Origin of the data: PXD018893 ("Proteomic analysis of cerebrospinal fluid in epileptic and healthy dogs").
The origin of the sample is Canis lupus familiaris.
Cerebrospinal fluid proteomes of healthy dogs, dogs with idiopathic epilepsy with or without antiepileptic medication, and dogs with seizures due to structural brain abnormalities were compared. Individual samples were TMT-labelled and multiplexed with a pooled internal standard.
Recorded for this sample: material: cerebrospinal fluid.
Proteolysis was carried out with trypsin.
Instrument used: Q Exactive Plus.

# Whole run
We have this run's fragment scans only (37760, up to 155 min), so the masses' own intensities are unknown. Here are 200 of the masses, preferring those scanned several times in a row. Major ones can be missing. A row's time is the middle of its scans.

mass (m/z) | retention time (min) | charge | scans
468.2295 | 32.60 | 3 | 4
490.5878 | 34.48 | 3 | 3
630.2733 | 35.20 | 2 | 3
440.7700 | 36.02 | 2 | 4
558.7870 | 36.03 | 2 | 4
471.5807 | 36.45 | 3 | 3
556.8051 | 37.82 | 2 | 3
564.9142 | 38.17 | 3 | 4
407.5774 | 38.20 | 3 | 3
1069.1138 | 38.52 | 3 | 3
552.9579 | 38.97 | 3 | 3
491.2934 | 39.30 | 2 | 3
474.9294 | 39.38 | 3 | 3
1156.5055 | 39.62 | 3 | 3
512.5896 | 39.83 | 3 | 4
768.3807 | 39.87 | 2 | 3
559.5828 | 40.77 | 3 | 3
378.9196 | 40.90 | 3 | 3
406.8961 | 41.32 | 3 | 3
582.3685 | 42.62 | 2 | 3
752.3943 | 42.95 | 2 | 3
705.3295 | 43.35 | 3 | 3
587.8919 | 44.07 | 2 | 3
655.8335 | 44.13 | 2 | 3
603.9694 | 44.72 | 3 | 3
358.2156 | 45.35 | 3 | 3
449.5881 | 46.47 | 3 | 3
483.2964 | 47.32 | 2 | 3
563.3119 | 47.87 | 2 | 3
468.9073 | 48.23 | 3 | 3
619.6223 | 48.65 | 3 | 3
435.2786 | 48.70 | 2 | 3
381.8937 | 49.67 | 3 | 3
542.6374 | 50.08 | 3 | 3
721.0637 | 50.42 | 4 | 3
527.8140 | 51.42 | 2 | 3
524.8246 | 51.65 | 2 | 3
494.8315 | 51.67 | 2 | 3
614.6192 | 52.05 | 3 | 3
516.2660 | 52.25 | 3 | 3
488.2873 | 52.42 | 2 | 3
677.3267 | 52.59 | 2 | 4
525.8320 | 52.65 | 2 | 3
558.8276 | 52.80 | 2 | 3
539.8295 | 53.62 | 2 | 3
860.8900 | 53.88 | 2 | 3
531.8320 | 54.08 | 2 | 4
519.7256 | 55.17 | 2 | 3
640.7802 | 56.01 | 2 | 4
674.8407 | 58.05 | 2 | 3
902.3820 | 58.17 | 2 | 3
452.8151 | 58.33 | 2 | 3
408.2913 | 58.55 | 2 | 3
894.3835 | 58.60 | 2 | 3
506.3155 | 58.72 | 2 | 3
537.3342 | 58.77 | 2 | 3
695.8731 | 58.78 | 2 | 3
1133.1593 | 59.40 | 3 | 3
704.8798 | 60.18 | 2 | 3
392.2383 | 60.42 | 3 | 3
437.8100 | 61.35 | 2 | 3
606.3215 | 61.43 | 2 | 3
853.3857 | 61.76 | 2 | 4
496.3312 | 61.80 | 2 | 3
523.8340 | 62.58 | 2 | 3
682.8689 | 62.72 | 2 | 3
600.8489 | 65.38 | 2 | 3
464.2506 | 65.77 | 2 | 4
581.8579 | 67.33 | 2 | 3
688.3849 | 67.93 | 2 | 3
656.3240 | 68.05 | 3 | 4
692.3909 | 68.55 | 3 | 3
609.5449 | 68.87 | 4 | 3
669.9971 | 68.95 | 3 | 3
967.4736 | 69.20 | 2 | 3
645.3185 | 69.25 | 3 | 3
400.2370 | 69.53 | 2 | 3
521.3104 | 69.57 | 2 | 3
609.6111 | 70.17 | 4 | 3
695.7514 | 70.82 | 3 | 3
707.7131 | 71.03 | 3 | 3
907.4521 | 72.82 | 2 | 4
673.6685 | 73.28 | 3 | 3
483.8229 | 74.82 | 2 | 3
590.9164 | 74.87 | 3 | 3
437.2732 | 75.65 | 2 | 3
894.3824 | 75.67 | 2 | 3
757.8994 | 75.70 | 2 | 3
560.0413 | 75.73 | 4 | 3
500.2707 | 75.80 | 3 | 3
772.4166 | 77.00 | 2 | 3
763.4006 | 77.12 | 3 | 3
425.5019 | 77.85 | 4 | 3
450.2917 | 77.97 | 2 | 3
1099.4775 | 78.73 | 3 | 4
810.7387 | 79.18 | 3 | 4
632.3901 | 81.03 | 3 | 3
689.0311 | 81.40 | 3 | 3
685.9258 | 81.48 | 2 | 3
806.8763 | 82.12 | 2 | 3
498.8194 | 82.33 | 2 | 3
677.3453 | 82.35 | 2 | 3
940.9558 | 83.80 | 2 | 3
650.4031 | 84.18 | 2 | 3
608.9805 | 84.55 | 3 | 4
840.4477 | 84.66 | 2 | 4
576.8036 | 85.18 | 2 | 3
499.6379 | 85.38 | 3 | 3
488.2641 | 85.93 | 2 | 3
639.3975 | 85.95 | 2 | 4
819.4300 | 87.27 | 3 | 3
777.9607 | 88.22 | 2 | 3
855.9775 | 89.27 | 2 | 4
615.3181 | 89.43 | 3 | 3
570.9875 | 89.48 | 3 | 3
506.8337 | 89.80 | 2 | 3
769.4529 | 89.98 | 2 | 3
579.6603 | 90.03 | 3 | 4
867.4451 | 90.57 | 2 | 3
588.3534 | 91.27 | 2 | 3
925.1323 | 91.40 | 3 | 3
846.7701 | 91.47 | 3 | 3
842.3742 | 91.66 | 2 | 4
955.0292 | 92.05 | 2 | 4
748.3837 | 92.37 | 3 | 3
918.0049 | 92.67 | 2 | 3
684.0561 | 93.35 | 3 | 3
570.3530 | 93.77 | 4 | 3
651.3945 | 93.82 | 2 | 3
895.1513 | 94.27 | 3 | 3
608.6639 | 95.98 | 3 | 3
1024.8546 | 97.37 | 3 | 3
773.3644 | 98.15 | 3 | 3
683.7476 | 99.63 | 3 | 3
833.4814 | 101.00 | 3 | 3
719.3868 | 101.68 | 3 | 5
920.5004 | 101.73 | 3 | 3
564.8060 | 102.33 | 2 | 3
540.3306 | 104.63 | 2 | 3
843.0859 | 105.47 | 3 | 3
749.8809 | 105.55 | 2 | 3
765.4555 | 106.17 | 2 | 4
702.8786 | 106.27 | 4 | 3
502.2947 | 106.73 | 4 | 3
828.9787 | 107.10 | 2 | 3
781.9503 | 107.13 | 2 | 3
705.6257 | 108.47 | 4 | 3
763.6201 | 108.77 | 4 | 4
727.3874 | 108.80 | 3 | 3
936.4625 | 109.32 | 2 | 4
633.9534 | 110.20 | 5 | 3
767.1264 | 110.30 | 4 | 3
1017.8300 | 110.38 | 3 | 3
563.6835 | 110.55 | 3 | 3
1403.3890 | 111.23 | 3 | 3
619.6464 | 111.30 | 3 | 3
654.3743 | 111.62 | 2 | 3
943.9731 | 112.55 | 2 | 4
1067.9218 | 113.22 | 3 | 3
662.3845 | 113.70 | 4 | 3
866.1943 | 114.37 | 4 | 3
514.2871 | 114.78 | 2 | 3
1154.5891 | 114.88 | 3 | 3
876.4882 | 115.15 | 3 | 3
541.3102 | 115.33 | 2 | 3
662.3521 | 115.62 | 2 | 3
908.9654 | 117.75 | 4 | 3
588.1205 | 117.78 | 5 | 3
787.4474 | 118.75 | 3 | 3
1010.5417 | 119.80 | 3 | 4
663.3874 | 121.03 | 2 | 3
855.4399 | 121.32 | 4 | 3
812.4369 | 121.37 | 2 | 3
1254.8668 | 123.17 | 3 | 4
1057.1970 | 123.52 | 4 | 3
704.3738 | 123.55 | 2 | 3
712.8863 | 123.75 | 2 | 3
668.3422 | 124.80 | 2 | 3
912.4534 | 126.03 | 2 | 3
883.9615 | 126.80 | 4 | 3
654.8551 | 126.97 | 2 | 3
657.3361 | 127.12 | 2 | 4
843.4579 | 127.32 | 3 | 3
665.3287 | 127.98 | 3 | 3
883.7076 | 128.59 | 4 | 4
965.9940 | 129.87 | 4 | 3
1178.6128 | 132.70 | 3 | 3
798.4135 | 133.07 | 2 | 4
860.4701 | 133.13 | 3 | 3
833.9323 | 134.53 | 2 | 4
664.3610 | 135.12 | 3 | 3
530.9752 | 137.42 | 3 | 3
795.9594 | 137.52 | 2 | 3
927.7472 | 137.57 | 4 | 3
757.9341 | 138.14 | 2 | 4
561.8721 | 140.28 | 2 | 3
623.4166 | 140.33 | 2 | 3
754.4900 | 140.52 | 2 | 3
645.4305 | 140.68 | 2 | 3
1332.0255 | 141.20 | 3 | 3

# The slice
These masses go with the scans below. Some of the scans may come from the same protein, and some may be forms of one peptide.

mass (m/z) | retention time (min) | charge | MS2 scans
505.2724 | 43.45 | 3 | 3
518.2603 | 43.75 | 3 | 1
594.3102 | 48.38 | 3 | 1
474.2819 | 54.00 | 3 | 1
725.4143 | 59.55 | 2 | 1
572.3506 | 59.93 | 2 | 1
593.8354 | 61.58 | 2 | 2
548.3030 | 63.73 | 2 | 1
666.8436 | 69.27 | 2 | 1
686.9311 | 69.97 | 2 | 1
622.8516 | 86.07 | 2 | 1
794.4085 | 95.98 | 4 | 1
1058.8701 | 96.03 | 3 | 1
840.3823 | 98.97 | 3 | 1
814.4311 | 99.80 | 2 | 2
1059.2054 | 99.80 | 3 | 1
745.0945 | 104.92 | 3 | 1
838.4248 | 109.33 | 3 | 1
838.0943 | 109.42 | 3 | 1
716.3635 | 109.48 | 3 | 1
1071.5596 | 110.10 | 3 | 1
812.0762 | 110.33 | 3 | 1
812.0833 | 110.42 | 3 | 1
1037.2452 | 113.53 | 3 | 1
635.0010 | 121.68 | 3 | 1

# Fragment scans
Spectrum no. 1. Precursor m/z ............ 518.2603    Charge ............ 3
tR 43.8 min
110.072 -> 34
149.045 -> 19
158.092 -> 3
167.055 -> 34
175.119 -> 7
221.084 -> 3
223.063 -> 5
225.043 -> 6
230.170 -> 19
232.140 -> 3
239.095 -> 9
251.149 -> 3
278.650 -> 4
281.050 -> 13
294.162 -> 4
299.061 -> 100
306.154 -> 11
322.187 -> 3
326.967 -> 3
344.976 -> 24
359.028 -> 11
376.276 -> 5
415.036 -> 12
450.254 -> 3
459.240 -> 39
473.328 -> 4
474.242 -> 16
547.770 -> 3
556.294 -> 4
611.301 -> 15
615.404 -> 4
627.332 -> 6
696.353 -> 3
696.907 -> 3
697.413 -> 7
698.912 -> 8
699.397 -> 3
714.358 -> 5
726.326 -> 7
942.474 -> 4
Suggested sequence: [TMT6plex]-GGDPASLDHGNAGR (confidence 99%)
From: Superoxide dismutase [Cu-Zn] (SOD3, A0A8C0M1P5)
Peak labels:
mz,ion
110.072,immonium H
158.092,y1-NH3
175.119,y1
230.170,cleaved tag
232.140,y2
306.154,y6++
459.240,b3
474.242,y5
547.770,y11++
556.294,b4
611.301,y6
627.332,b5
696.353,b6-H2O
714.358,b6
726.326,y7
942.474,b8

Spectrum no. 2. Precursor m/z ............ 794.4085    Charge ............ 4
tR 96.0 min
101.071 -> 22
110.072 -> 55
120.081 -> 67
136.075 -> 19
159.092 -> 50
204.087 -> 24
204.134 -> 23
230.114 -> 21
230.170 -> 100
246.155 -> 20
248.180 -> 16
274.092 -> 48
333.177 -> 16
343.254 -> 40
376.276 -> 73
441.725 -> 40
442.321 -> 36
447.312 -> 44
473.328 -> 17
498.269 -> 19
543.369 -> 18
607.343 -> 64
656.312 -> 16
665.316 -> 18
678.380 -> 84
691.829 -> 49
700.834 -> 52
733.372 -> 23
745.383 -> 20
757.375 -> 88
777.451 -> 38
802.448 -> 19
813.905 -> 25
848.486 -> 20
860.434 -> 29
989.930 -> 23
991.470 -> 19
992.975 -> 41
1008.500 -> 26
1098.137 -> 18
Suggested sequence: [TMT6plex]-AVNAC[Carbamidomethyl]HISC[Carbamidomethyl]SALLQDDITQAVAC[Carbamidomethyl]AK[TMT6plex] (confidence 99%)
From: Lysozyme C, spleen isozyme (P81709)
Peak labels:
mz,ion
101.071,immonium Q
110.072,immonium H
230.114,internal TQ
230.170,cleaved tag
376.276,y1
441.725,b6++
447.312,y2
498.269,b7++
607.343,y3
656.312,b10-H2O++
665.316,b10++
678.380,y4
691.829,b11-H2O++
700.834,b11++
745.383,b5
757.375,b12++
777.451,y5
848.486,y6
992.975,b16++

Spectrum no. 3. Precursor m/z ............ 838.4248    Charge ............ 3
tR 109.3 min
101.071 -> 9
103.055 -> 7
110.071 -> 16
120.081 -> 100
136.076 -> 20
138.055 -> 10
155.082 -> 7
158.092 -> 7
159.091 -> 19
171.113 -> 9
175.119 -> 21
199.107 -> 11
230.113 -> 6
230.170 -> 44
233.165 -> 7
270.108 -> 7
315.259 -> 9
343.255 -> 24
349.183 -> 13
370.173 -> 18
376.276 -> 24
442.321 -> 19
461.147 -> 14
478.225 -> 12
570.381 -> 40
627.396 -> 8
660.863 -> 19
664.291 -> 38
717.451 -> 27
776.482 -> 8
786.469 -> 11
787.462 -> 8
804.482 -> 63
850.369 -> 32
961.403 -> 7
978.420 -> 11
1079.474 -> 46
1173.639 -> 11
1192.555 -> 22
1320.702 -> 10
Suggested sequence: [TMT6plex]-IVQFSPTGNFITQWGEESSR selected as M+1 (confidence 99%)
From: Peptidylglycine alpha-amidating monooxygenase (PAM, A0A8C0N7U8)
Peak labels:
mz,ion
101.071,immonium Q
120.081,immonium F
158.092,y1-NH3
159.091,immonium W
171.113,internal PT-CO
175.119,y1
199.107,internal PT
230.113,internal TQ
230.170,cleaved tag
315.259,a1
343.255,b1
349.183,y3
370.173,internal PTGN
442.321,b2
478.225,y4
570.381,b3
664.291,y6
717.451,b4
776.482,a5
786.469,b5-H2O
787.462,b5-NH3
804.482,b5
850.369,y7
961.403,y8-NH3
978.420,y8
1079.474,y9
1173.639,b9
1192.555,y10
1320.702,b10

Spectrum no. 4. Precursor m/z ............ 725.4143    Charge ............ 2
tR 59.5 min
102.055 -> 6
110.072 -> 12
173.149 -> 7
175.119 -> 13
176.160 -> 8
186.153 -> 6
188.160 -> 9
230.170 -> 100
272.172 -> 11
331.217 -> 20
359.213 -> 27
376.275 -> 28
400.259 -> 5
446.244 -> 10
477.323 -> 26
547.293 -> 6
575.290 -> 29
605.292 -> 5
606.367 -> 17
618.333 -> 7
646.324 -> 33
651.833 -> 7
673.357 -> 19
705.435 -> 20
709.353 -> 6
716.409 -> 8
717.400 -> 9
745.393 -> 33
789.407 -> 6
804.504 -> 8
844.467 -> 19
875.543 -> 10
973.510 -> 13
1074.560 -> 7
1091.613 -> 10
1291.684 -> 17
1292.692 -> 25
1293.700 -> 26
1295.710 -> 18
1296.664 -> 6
Suggested sequence: [TMT6plex]-ESEAVVETK[TMT6plex] (confidence 99%)
From: Peptidylglycine alpha-amidating monooxygenase (PAM, A0A8C0N7U8)
Peak labels:
mz,ion
102.055,immonium E
230.170,cleaved tag
331.217,a1
359.213,b1
376.275,y1
446.244,b2
477.323,y2
547.293,a3
575.290,b3
606.367,y3
618.333,a4
646.324,b4
705.435,y4
716.409,parent-H2O++
717.400,a5
745.393,b5
804.504,y5
844.467,b6
875.543,y6
973.510,b7
1074.560,b8
1091.613,y8

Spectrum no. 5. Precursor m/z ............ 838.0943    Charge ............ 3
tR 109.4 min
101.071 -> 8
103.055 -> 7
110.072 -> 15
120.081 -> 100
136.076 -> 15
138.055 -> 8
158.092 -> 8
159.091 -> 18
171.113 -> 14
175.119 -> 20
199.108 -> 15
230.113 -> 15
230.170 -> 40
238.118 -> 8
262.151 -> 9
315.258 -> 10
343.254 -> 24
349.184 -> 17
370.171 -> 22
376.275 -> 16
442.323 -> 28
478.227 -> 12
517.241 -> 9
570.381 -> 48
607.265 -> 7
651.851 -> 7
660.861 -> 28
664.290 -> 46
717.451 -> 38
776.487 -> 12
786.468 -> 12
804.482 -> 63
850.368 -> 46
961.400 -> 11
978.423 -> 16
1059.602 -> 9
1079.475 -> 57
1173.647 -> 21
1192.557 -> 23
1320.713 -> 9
Suggested sequence: [TMT6plex]-IVQFSPTGNFITQWGEESSR (confidence 99%)
From: Peptidylglycine alpha-amidating monooxygenase (PAM, A0A8C0N7U8)
Peak labels:
mz,ion
101.071,immonium Q
120.081,immonium F
158.092,y1-NH3
159.091,immonium W
171.113,internal PT-CO
175.119,y1
199.108,internal PT
230.113,internal TQ
230.170,cleaved tag
262.151,y2
315.258,a1
343.254,b1
349.184,y3
370.171,internal PTGN
442.323,b2
478.227,y4
517.241,internal PTGNF
570.381,b3
607.265,y5
664.290,y6
717.451,b4
776.487,a5
786.468,b5-H2O
804.482,b5
850.368,y7
961.400,y8-NH3
978.423,y8
1059.602,b8
1079.475,y9
1173.647,b9
1192.557,y10
1320.713,b10

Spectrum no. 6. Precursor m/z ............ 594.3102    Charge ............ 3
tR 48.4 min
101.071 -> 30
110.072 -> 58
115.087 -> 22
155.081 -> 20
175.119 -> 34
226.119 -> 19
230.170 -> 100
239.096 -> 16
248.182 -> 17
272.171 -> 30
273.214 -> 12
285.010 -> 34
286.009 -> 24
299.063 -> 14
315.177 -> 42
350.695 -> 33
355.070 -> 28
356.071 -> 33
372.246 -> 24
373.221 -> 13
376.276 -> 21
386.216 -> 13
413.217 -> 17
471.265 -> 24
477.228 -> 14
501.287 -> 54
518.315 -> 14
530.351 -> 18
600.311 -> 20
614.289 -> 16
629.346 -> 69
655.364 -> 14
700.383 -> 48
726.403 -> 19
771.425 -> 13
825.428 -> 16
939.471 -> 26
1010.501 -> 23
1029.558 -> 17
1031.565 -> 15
Suggested sequence: [TMT6plex]-AAEQAAAGGPQEAQPR (confidence 99%)
From: Myristoylated alanine-rich C-kinase substrate (A0A8C0MB33)
Peak labels:
mz,ion
101.071,immonium Q
175.119,y1
230.170,cleaved tag
272.171,y2
273.214,a1
372.246,b2
413.217,y7++
471.265,y4
501.287,b3
600.311,y5
629.346,b4
700.383,b5
771.425,b6
825.428,y7
939.471,y9
1010.501,y10

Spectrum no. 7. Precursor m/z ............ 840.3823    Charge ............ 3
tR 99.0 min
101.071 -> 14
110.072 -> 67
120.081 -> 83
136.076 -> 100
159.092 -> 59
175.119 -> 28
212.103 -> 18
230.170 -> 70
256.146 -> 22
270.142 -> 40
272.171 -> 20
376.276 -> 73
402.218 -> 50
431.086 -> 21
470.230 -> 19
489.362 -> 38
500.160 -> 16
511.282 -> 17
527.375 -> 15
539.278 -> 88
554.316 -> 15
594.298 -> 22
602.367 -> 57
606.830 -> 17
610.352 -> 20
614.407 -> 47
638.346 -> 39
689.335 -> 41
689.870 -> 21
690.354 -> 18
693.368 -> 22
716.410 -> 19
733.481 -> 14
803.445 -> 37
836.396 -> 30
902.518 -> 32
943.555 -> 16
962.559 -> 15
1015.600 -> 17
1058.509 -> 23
Suggested sequence: [TMT6plex]-GDHVWDGN[Deamidated]SFDSMFVYQQR selected as M+1 (confidence 75%); alternatively anything else (confidence 25%)
From: Peptidylglycine alpha-amidating monooxygenase (PAM, A0A8C0N7U8), if the peptide is right
Peak labels:
mz,ion
101.071,immonium Q
110.072,immonium H
120.081,immonium F
136.076,immonium Y
159.092,immonium W
175.119,y1
230.170,cleaved tag
270.142,b3++
402.218,b2
470.230,b6++
511.282,a3
539.278,b3
594.298,y4
610.352,a4
638.346,b4
693.368,y5
1058.509,y8

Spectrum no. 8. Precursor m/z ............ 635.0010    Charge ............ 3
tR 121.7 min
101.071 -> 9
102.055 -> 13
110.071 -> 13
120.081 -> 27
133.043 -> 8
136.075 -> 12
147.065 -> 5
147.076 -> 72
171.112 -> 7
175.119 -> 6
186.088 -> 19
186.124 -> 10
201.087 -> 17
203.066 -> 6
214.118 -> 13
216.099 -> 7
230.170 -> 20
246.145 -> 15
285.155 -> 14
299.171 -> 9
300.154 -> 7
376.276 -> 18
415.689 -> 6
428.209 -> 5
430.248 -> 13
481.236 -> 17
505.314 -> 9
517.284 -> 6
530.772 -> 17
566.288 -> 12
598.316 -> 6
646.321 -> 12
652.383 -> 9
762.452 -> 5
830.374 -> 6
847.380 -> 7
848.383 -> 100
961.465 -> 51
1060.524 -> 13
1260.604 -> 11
Suggested sequence: [TMT6plex]-AESESDLVAEIANVVQ (confidence 99%)
From: Peptidylglycine alpha-amidating monooxygenase (PAM, A0A8C0N7U8)
Peak labels:
mz,ion
101.071,immonium Q
102.055,immonium E
147.076,y1
171.112,internal VA
186.088,internal AN
186.124,internal NV-CO
201.087,internal AE
203.066,internal SD
214.118,internal NV
230.170,cleaved tag
246.145,y2
285.155,internal ANV
299.171,internal IAN
300.154,internal VAE
428.209,internal EIAN
430.248,b2
517.284,b3
646.321,b4
830.374,b6-H2O
848.383,b6
961.465,b7
1060.524,b8
1260.604,b10

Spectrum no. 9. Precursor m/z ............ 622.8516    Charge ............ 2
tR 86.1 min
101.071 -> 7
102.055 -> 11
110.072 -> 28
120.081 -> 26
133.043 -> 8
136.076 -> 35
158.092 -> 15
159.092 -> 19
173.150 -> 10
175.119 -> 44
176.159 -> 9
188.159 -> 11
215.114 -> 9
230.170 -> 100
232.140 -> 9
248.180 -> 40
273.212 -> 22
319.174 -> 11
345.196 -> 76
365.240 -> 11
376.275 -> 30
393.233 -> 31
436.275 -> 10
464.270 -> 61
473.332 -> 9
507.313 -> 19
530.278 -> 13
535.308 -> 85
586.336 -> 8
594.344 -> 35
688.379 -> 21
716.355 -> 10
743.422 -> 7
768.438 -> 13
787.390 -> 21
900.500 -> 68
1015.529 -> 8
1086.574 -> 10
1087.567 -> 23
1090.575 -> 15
Suggested sequence: [TMT6plex]-N[Deamidated]GQWALIGR (confidence 99%)
From: Peptidylglycine alpha-amidating monooxygenase (PAM, A0A8C0N7U8)
Peak labels:
mz,ion
101.071,immonium Q
158.092,y1-NH3
159.092,immonium W
175.119,y1
215.114,y2-NH3
230.170,cleaved tag
232.140,y2
345.196,b1
530.278,b3
716.355,b4
787.390,b5
900.500,y8

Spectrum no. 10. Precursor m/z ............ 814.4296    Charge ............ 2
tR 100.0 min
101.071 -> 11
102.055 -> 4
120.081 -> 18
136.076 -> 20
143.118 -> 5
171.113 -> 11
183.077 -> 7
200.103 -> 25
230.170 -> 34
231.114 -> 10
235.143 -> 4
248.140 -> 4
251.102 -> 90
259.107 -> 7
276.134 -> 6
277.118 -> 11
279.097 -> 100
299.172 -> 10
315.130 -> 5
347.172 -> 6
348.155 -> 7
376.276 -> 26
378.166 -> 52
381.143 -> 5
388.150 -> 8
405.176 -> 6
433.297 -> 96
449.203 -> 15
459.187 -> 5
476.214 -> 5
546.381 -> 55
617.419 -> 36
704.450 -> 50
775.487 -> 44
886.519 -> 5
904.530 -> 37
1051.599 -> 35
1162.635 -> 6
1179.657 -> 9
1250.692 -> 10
Suggested sequence: not identified

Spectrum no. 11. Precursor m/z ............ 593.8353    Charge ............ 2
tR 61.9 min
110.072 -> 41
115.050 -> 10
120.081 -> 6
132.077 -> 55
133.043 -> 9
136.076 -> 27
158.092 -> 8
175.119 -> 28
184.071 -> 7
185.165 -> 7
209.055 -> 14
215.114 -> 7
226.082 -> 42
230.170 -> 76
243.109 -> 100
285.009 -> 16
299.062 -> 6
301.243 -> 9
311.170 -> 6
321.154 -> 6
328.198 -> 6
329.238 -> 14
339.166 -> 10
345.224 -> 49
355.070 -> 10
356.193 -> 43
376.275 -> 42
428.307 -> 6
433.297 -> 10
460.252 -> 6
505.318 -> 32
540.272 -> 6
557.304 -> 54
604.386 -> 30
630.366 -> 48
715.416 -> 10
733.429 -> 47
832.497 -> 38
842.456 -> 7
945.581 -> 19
Suggested sequence: [TMT6plex]-VVSDPN[Deamidated]GIR (confidence 99%)
From: Lysozyme C, spleen isozyme (P81709)
Peak labels:
mz,ion
158.092,y1-NH3
175.119,y1
230.170,cleaved tag
301.243,a1
328.198,y3-NH3
329.238,b1
345.224,y3
428.307,b2
460.252,y4
540.272,y5-NH3
557.304,y5
630.366,b4

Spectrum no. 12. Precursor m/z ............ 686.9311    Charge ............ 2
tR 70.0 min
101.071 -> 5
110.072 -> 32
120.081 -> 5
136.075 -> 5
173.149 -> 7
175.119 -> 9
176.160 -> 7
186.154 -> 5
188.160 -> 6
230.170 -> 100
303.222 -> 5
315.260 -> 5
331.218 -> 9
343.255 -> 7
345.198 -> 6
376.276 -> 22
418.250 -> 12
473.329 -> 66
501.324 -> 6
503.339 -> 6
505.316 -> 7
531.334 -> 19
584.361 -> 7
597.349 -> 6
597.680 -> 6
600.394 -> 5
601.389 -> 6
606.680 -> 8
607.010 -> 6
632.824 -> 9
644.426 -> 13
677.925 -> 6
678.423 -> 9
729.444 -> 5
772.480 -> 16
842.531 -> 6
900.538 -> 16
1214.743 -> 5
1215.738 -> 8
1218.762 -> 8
Suggested sequence: [TMT6plex]-TSLLQQPK[TMT6plex] (confidence 99%)
From: Peptidylglycine alpha-amidating monooxygenase (PAM, A0A8C0N7U8)
Peak labels:
mz,ion
101.071,immonium Q
230.170,cleaved tag
303.222,a1
331.218,b1
376.276,y1
418.250,b2
473.329,y2
503.339,a3
531.334,b3
584.361,y3-NH3
601.389,y3
677.925,parent-H2O++
678.423,parent-NH3++
729.444,y4
772.480,b5
842.531,y5
900.538,b6

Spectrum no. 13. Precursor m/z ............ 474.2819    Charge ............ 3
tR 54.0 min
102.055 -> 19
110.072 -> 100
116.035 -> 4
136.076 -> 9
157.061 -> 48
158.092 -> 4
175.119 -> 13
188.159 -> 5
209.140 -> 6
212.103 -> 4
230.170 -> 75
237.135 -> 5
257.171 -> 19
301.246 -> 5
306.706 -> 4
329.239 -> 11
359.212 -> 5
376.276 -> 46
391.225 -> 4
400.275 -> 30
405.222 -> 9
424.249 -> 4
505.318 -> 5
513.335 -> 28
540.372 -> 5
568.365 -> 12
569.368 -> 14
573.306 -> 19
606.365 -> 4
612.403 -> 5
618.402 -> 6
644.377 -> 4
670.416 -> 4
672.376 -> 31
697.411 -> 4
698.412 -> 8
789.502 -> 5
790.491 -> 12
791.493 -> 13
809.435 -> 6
Suggested sequence: [TMT6plex]-EDVVHVHK[TMT6plex] (confidence 99%)
From: Peptidylglycine alpha-amidating monooxygenase (PAM, A0A8C0N7U8)
Peak labels:
mz,ion
102.055,immonium E
110.072,immonium H
209.140,internal VH-CO
230.170,cleaved tag
237.135,internal VH
257.171,y2++
306.706,y3++
359.212,b1
376.276,y1
405.222,b5++
513.335,y2
573.306,b3
612.403,y3
644.377,a4
672.376,b4
809.435,b5

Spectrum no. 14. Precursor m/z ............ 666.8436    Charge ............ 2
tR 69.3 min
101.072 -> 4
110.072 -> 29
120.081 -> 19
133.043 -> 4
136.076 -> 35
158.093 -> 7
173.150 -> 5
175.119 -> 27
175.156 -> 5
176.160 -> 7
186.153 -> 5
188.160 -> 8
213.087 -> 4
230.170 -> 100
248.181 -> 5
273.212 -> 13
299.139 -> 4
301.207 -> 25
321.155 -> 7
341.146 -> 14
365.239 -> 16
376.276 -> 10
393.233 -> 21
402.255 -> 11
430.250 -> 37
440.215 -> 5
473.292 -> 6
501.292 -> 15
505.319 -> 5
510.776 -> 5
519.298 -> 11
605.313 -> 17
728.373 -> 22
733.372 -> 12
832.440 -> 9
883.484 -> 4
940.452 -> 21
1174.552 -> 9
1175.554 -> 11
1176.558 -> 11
Suggested sequence: [TMT6plex]-YPDQVYYR (confidence 75%); alternatively anything else (confidence 25%)
Peak labels:
mz,ion
101.072,immonium Q
136.076,immonium Y
158.093,y1-NH3
175.119,y1
230.170,cleaved tag
321.155,y2-NH3
341.146,internal PDQ
365.239,a1
393.233,b1
440.215,internal PDQV
605.313,b3
728.373,y5
733.372,b4
832.440,b5
940.452,y7

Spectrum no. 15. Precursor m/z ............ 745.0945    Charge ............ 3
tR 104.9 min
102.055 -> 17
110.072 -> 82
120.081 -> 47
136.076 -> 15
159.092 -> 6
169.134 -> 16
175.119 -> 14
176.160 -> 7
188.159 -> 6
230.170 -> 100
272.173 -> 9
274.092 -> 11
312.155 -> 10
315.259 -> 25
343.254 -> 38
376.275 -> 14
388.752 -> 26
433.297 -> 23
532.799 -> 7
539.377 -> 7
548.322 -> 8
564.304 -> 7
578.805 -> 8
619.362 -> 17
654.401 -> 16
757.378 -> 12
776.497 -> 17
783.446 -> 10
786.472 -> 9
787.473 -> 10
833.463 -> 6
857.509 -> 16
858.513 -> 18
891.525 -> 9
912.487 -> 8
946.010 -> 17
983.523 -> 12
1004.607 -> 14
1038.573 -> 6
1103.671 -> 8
Suggested sequence: [TMT6plex]-LPVDEEAFVIDFK[TMT6plex]PR (confidence 99%)
From: Peptidylglycine alpha-amidating monooxygenase (PAM, A0A8C0N7U8)
Peak labels:
mz,ion
102.055,immonium E
120.081,immonium F
175.119,y1
230.170,cleaved tag
272.173,y2
312.155,internal PVD
315.259,a1
343.254,b1
388.752,y4++
539.377,b3
654.401,b4
776.497,y4
783.446,b5
891.525,y5
912.487,b6
946.010,y14++
983.523,b7
1004.607,y6
1103.671,y7
Likely co-fragmented peptide: [TMT6plex]-WVLSAAHC[Carbamidomethyl]LEDVADGK[TMT6plex], 3+, precursor 743.73. Ions: y1 376.275, y2 433.297, y3 548.322, y4 619.362, b5 786.472, b6 857.509

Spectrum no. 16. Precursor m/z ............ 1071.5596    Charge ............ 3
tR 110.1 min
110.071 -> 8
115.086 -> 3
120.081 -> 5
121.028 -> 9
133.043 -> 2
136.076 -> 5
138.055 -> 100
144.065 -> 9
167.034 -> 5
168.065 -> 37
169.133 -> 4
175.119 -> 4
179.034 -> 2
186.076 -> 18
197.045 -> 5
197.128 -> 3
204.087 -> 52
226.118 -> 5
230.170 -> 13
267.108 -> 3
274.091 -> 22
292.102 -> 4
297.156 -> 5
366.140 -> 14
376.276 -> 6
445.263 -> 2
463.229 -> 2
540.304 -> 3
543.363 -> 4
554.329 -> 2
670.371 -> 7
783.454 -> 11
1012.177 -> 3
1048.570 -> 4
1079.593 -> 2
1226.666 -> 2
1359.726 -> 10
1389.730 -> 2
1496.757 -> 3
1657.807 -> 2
Suggested sequence: [TMT6plex]-QSPQLPQAFYPVEHPVDVSFGDILAAR selected as M+2 (confidence 90%)
From: Peptidylglycine alpha-amidating monooxygenase (PAM, A0A8C0N7U8)
Peak labels:
mz,ion
110.071,immonium H
120.081,immonium F
136.076,immonium Y
175.119,y1
230.170,cleaved tag
445.263,b2
543.363,y5
670.371,b4
783.454,b5
1048.570,y10
1079.593,b8
1226.666,b9
1359.726,y13
1389.730,b10
1496.757,y14

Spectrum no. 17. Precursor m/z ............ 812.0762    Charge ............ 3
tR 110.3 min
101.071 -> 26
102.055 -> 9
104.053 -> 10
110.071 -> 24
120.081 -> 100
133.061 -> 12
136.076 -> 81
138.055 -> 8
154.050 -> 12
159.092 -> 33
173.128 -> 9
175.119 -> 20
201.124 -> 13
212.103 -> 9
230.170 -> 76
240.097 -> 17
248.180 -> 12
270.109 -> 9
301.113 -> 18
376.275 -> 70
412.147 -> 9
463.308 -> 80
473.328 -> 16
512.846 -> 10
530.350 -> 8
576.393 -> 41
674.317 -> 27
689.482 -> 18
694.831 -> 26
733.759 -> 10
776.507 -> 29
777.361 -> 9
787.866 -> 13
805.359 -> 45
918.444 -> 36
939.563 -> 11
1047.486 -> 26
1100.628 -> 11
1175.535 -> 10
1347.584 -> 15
Suggested sequence: [TMT6plex]-GEEEMLEQGDFYSLLSK[TMT6plex] selected as M+1 (confidence 85%); alternatively anything else (confidence 15%)
From: Peptidylglycine alpha-amidating monooxygenase (PAM, A0A8C0N7U8)
Peak labels:
mz,ion
101.071,immonium Q
102.055,immonium E
104.053,immonium M
120.081,immonium F
136.076,immonium Y
173.128,internal SL-CO
201.124,internal SL
230.170,cleaved tag
301.113,internal QGD
376.275,y1
463.308,y2
576.393,y3
674.317,b4
689.482,y4
776.507,y5
777.361,a5
805.359,b5
918.444,b6
939.563,y6
1047.486,b7
1175.535,b8
1347.584,b10

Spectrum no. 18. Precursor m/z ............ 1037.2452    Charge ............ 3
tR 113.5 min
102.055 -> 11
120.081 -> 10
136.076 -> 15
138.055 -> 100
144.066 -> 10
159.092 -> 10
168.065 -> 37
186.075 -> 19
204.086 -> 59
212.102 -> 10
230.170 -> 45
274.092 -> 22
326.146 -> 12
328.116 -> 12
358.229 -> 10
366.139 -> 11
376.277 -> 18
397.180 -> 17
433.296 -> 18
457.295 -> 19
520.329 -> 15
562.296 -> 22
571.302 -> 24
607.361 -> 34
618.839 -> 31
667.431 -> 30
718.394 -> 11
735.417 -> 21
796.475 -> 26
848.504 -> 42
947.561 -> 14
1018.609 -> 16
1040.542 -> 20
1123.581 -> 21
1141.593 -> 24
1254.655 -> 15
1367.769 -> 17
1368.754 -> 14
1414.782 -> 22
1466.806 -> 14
Suggested sequence: [TMT6plex]-GLGPIEEDTILVIDPNNAAVLQSSGK[TMT6plex] selected as M+1 (confidence 99%)
From: Peptidylglycine alpha-amidating monooxygenase (PAM, A0A8C0N7U8)
Peak labels:
mz,ion
102.055,immonium E
212.102,internal PN
230.170,cleaved tag
326.146,internal PNN
376.277,y1
397.180,internal PNNA
433.296,y2
457.295,b3
520.329,y3
607.361,y4
667.431,b5
718.394,y5-NH3
735.417,y5
796.475,b6
848.504,y6
947.561,y7
1018.609,y8
1040.542,b8
1123.581,b9-H2O
1141.593,b9
1367.769,b11
1414.782,y12

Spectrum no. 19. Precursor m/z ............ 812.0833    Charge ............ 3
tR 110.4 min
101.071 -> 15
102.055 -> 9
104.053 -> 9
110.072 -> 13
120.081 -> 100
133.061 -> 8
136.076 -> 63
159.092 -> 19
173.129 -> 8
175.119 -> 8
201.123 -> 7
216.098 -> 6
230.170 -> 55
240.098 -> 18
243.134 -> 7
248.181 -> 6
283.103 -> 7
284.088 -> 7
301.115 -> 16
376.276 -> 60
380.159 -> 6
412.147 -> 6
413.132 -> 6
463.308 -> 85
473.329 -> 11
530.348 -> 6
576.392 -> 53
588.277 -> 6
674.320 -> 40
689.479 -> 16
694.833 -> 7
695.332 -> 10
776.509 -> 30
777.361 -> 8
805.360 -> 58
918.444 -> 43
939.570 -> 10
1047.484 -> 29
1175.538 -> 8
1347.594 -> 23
Suggested sequence: [TMT6plex]-GEEEMLEQGDFYSLLSK[TMT6plex] selected as M+1 (confidence 99%)
From: Peptidylglycine alpha-amidating monooxygenase (PAM, A0A8C0N7U8)
Peak labels:
mz,ion
101.071,immonium Q
102.055,immonium E
104.053,immonium M
120.081,immonium F
136.076,immonium Y
173.129,internal SL-CO
201.123,internal SL
230.170,cleaved tag
243.134,internal LE
301.115,internal QGD
376.276,y1
463.308,y2
576.392,y3
674.320,b4
689.479,y4
776.509,y5
777.361,a5
805.360,b5
918.444,b6
939.570,y6
1047.484,b7
1175.538,b8
1347.594,b10

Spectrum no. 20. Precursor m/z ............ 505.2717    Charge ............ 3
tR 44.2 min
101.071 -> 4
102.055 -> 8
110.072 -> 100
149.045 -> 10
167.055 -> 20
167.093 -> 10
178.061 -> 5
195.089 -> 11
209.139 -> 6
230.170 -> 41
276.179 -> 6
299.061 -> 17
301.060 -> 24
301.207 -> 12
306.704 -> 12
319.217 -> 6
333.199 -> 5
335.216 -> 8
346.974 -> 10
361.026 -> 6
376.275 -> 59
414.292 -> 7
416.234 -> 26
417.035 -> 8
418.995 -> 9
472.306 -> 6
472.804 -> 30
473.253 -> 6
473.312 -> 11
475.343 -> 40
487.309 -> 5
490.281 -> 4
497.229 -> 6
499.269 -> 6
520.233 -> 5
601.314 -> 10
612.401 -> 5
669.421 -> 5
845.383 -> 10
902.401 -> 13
Suggested sequence: [TMT6plex]-AN[Deamidated]GQEN[Deamidated]GHVK[TMT6plex] (confidence 99%)
From: Myristoylated alanine-rich C-kinase substrate (A0A8C0MB33)
Peak labels:
mz,ion
101.071,immonium Q
102.055,immonium E
110.072,immonium H
167.093,internal GH-CO
195.089,internal GH
230.170,cleaved tag
301.207,b1
306.704,y3++
335.216,y4++
376.275,y1
416.234,b2
473.253,b3
475.343,y2
499.269,parent-H2O+++
520.233,b8++
601.314,b4
612.401,y3
669.421,y4
845.383,b6
902.401,b7

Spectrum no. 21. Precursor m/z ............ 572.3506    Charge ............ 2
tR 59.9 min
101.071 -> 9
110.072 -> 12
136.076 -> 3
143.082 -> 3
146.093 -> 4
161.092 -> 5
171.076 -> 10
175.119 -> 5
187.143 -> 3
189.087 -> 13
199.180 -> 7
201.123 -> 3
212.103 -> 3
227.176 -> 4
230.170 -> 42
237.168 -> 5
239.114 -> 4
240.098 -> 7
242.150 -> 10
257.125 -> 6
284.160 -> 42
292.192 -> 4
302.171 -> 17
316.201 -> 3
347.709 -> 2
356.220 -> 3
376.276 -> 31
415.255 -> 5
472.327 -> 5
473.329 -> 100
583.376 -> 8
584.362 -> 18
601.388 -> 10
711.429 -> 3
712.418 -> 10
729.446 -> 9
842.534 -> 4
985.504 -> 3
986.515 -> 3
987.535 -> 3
Against scan 12, this peptide measures about 229.16 Da lighter. The peaks in common include scan 12's y1, y2, y3, y4 and y5. Moved by the same mass: scan 12's b2 to 189.087, b3 to 302.171.
Suggested sequence: TSLLQQPK[TMT6plex] (confidence 99%)
From: Peptidylglycine alpha-amidating monooxygenase (PAM, A0A8C0N7U8)
Peak labels:
mz,ion
101.071,immonium Q
161.092,a2
171.076,b2-H2O
189.087,b2
199.180,internal LL-CO
201.123,internal SL
227.176,internal LL
230.170,cleaved tag
242.150,internal LQ
257.125,internal QQ
284.160,b3-H2O
302.171,b3
376.276,y1
415.255,b4
473.329,y2
583.376,y3-H2O
584.362,y3-NH3
601.388,y3
712.418,y4-NH3
729.446,y4
842.534,y5

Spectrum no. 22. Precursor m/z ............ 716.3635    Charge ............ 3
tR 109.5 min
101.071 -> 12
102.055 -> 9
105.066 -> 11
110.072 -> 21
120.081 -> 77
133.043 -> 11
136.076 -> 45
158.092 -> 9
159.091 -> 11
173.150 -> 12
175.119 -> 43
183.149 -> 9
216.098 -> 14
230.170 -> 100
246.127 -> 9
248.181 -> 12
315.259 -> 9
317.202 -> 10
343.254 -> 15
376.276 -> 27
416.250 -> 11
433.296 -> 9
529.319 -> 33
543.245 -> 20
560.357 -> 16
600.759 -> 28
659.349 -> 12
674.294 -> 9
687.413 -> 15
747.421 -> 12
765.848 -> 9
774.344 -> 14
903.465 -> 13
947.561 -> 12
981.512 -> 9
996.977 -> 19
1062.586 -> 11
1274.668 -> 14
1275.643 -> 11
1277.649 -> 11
Suggested sequence: unassigned

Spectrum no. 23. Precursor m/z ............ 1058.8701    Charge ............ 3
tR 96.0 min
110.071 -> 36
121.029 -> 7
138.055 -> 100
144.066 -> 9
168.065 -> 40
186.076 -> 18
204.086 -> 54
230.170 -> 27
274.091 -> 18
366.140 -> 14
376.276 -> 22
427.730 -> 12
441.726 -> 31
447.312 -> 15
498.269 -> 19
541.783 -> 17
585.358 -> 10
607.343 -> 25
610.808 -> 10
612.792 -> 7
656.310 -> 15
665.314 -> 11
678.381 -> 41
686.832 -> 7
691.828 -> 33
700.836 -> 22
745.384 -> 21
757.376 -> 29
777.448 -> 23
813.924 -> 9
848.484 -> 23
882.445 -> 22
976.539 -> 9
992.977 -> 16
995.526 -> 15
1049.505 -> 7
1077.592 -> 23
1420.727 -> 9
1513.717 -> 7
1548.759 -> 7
Same neutral mass as scan 2, in a different charge state and at about the same time. Shared peaks include scan 2's b12++, b16++, y1, y2, y3, y4, y5 and y6.
Suggested sequence: [TMT6plex]-AVNAC[Carbamidomethyl]HISC[Carbamidomethyl]SALLQDDITQAVAC[Carbamidomethyl]AK[TMT6plex] (confidence 99%)
From: Lysozyme C, spleen isozyme (P81709)
Peak labels:
mz,ion
110.071,immonium H
230.170,cleaved tag
376.276,y1
441.726,b6++
447.312,y2
498.269,b7++
541.783,b8++
585.358,b4
607.343,y3
612.792,b9-H2O++
656.310,b10-H2O++
665.314,b10++
678.381,y4
691.828,b11-H2O++
700.836,b11++
745.384,b5
757.376,b12++
777.448,y5
813.924,b13++
848.484,y6
882.445,b6
976.539,y7
992.977,b16++
995.526,b7
1049.505,b17++
1077.592,y8
1420.727,y11

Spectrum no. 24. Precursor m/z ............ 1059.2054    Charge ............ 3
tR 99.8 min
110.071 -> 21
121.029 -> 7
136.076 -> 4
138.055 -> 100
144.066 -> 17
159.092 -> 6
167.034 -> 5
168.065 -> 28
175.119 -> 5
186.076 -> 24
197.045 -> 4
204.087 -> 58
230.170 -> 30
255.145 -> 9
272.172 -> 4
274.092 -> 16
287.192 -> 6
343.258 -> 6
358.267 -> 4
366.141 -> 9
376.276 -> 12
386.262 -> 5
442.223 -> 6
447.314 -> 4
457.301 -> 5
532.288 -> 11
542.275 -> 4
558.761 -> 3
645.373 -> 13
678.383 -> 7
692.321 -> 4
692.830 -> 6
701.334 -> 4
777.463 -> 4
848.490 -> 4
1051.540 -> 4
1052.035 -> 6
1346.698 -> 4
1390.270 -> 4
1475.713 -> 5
Relative to scan 2, the neutral mass is about 0.99 Da heavier. Shared peaks include that scan's y1, y2, y4, y5 and y6. Moved by the same mass, divided by the ion's charge: that scan's b6++ to 442.223, b11++ to 701.334.
Suggested sequence: [TMT6plex]-AVN[Deamidated]AC[Carbamidomethyl]HISC[Carbamidomethyl]SALLQDDITQAVAC[Carbamidomethyl]AK[TMT6plex] (confidence 80%); alternatively anything else (confidence 20%)
From: Lysozyme C, spleen isozyme (P81709), if the peptide is right
Peak labels:
mz,ion
110.071,immonium H
230.170,cleaved tag
358.267,y1-H2O
376.276,y1
442.223,b6++
447.314,y2
542.275,b8++
678.383,y4
692.321,b11-H2O++
701.334,b11++
777.463,y5
848.490,y6

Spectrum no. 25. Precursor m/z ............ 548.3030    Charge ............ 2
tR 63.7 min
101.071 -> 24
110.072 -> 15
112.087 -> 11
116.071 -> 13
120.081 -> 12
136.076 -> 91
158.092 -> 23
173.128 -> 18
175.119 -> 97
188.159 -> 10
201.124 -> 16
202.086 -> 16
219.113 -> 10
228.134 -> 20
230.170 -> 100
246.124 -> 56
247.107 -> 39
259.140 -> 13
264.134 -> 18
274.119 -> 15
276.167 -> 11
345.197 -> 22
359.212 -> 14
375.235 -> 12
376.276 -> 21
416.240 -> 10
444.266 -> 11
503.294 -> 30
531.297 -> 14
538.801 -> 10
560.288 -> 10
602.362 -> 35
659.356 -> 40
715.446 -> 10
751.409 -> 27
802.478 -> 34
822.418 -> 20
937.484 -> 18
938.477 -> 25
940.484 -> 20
Suggested sequence: [TMT6plex]-DVSQYVR (confidence 99%)
From: Lysozyme C, spleen isozyme (P81709)
Peak labels:
mz,ion
101.071,immonium Q
112.087,immonium R-NH3
136.076,immonium Y
158.092,y1-NH3
175.119,y1
230.170,cleaved tag
345.197,b1
444.266,b2
531.297,b3
659.356,b4
751.409,y6
822.418,b5

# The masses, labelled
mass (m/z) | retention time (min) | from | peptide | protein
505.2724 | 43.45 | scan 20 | [TMT6plex]-AN[Deamidated]GQEN[Deamidated]GHVK[TMT6plex] | Myristoylated alanine-rich C-kinase substrate (A0A8C0MB33)
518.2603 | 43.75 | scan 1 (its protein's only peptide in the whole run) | [TMT6plex]-GGDPASLDHGNAGR | SOD3 (rests on one peptide)
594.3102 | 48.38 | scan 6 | [TMT6plex]-AAEQAAAGGPQEAQPR | Myristoylated alanine-rich C-kinase substrate (A0A8C0MB33)
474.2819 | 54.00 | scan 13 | [TMT6plex]-EDVVHVHK[TMT6plex] | PAM
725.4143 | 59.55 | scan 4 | [TMT6plex]-ESEAVVETK[TMT6plex] | PAM
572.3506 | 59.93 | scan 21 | TSLLQQPK[TMT6plex] | PAM
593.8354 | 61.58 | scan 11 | [TMT6plex]-VVSDPN[Deamidated]GIR | Lysozyme C, spleen isozyme (P81709)
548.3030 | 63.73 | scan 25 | [TMT6plex]-DVSQYVR | Lysozyme C, spleen isozyme (P81709)
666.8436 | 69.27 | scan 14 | [TMT6plex]-YPDQVYYR (uncertain) | -
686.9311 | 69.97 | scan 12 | [TMT6plex]-TSLLQQPK[TMT6plex] | PAM
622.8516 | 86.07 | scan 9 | [TMT6plex]-N[Deamidated]GQWALIGR | PAM
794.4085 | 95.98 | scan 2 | [TMT6plex]-AVNAC[Carbamidomethyl]HISC[Carbamidomethyl]SALLQDDITQAVAC[Carbamidomethyl]AK[TMT6plex] | Lysozyme C, spleen isozyme (P81709)
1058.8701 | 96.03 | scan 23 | [TMT6plex]-AVNAC[Carbamidomethyl]HISC[Carbamidomethyl]SALLQDDITQAVAC[Carbamidomethyl]AK[TMT6plex] | Lysozyme C, spleen isozyme (P81709)
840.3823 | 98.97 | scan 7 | [TMT6plex]-GDHVWDGN[Deamidated]SFDSMFVYQQR selected as M+1 (uncertain) | PAM, if the peptide is right
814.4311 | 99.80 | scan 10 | not assigned | -
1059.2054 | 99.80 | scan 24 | [TMT6plex]-AVN[Deamidated]AC[Carbamidomethyl]HISC[Carbamidomethyl]SALLQDDITQAVAC[Carbamidomethyl]AK[TMT6plex] (uncertain) | Lysozyme C, spleen isozyme (P81709), if the peptide is right
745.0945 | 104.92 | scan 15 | [TMT6plex]-LPVDEEAFVIDFK[TMT6plex]PR | PAM
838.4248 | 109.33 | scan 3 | [TMT6plex]-IVQFSPTGNFITQWGEESSR selected as M+1 | PAM
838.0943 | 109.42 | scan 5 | [TMT6plex]-IVQFSPTGNFITQWGEESSR | PAM
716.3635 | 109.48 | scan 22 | not assigned | -
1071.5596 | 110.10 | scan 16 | [TMT6plex]-QSPQLPQAFYPVEHPVDVSFGDILAAR selected as M+2 | PAM
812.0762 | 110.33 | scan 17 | [TMT6plex]-GEEEMLEQGDFYSLLSK[TMT6plex] selected as M+1 | PAM
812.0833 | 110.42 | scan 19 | [TMT6plex]-GEEEMLEQGDFYSLLSK[TMT6plex] selected as M+1 | PAM
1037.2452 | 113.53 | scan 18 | [TMT6plex]-GLGPIEEDTILVIDPNNAAVLQSSGK[TMT6plex] selected as M+1 | PAM
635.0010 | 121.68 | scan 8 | [TMT6plex]-AESESDLVAEIANVVQ | PAM

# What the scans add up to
- Scans 2, 11, 23 and 25: 3 peptides of Lysozyme C, spleen isozyme (P81709). These scans cover residues 73-97, 99-107 and 120-126 of its 130 residues. Scan 24 may belong here too.
- Scans 3, 4, 5, 8, 9, 12, 13, 15, 16, 17, 18, 19 and 21: 10 peptides of Peptidylglycine alpha-amidating monooxygenase (PAM, A0A8C0N7U8). These scans cover residues 87-101, 258-293, 377-401, 407-414, 421-436, 556-581, 662-681 and 862-870 of its 1007 residues. Scan 7 may belong here too.
- Scans 6 and 20: 2 peptides of Myristoylated alanine-rich C-kinase substrate (A0A8C0MB33). These scans cover residues 31-40 and 250-265 of its 404 residues.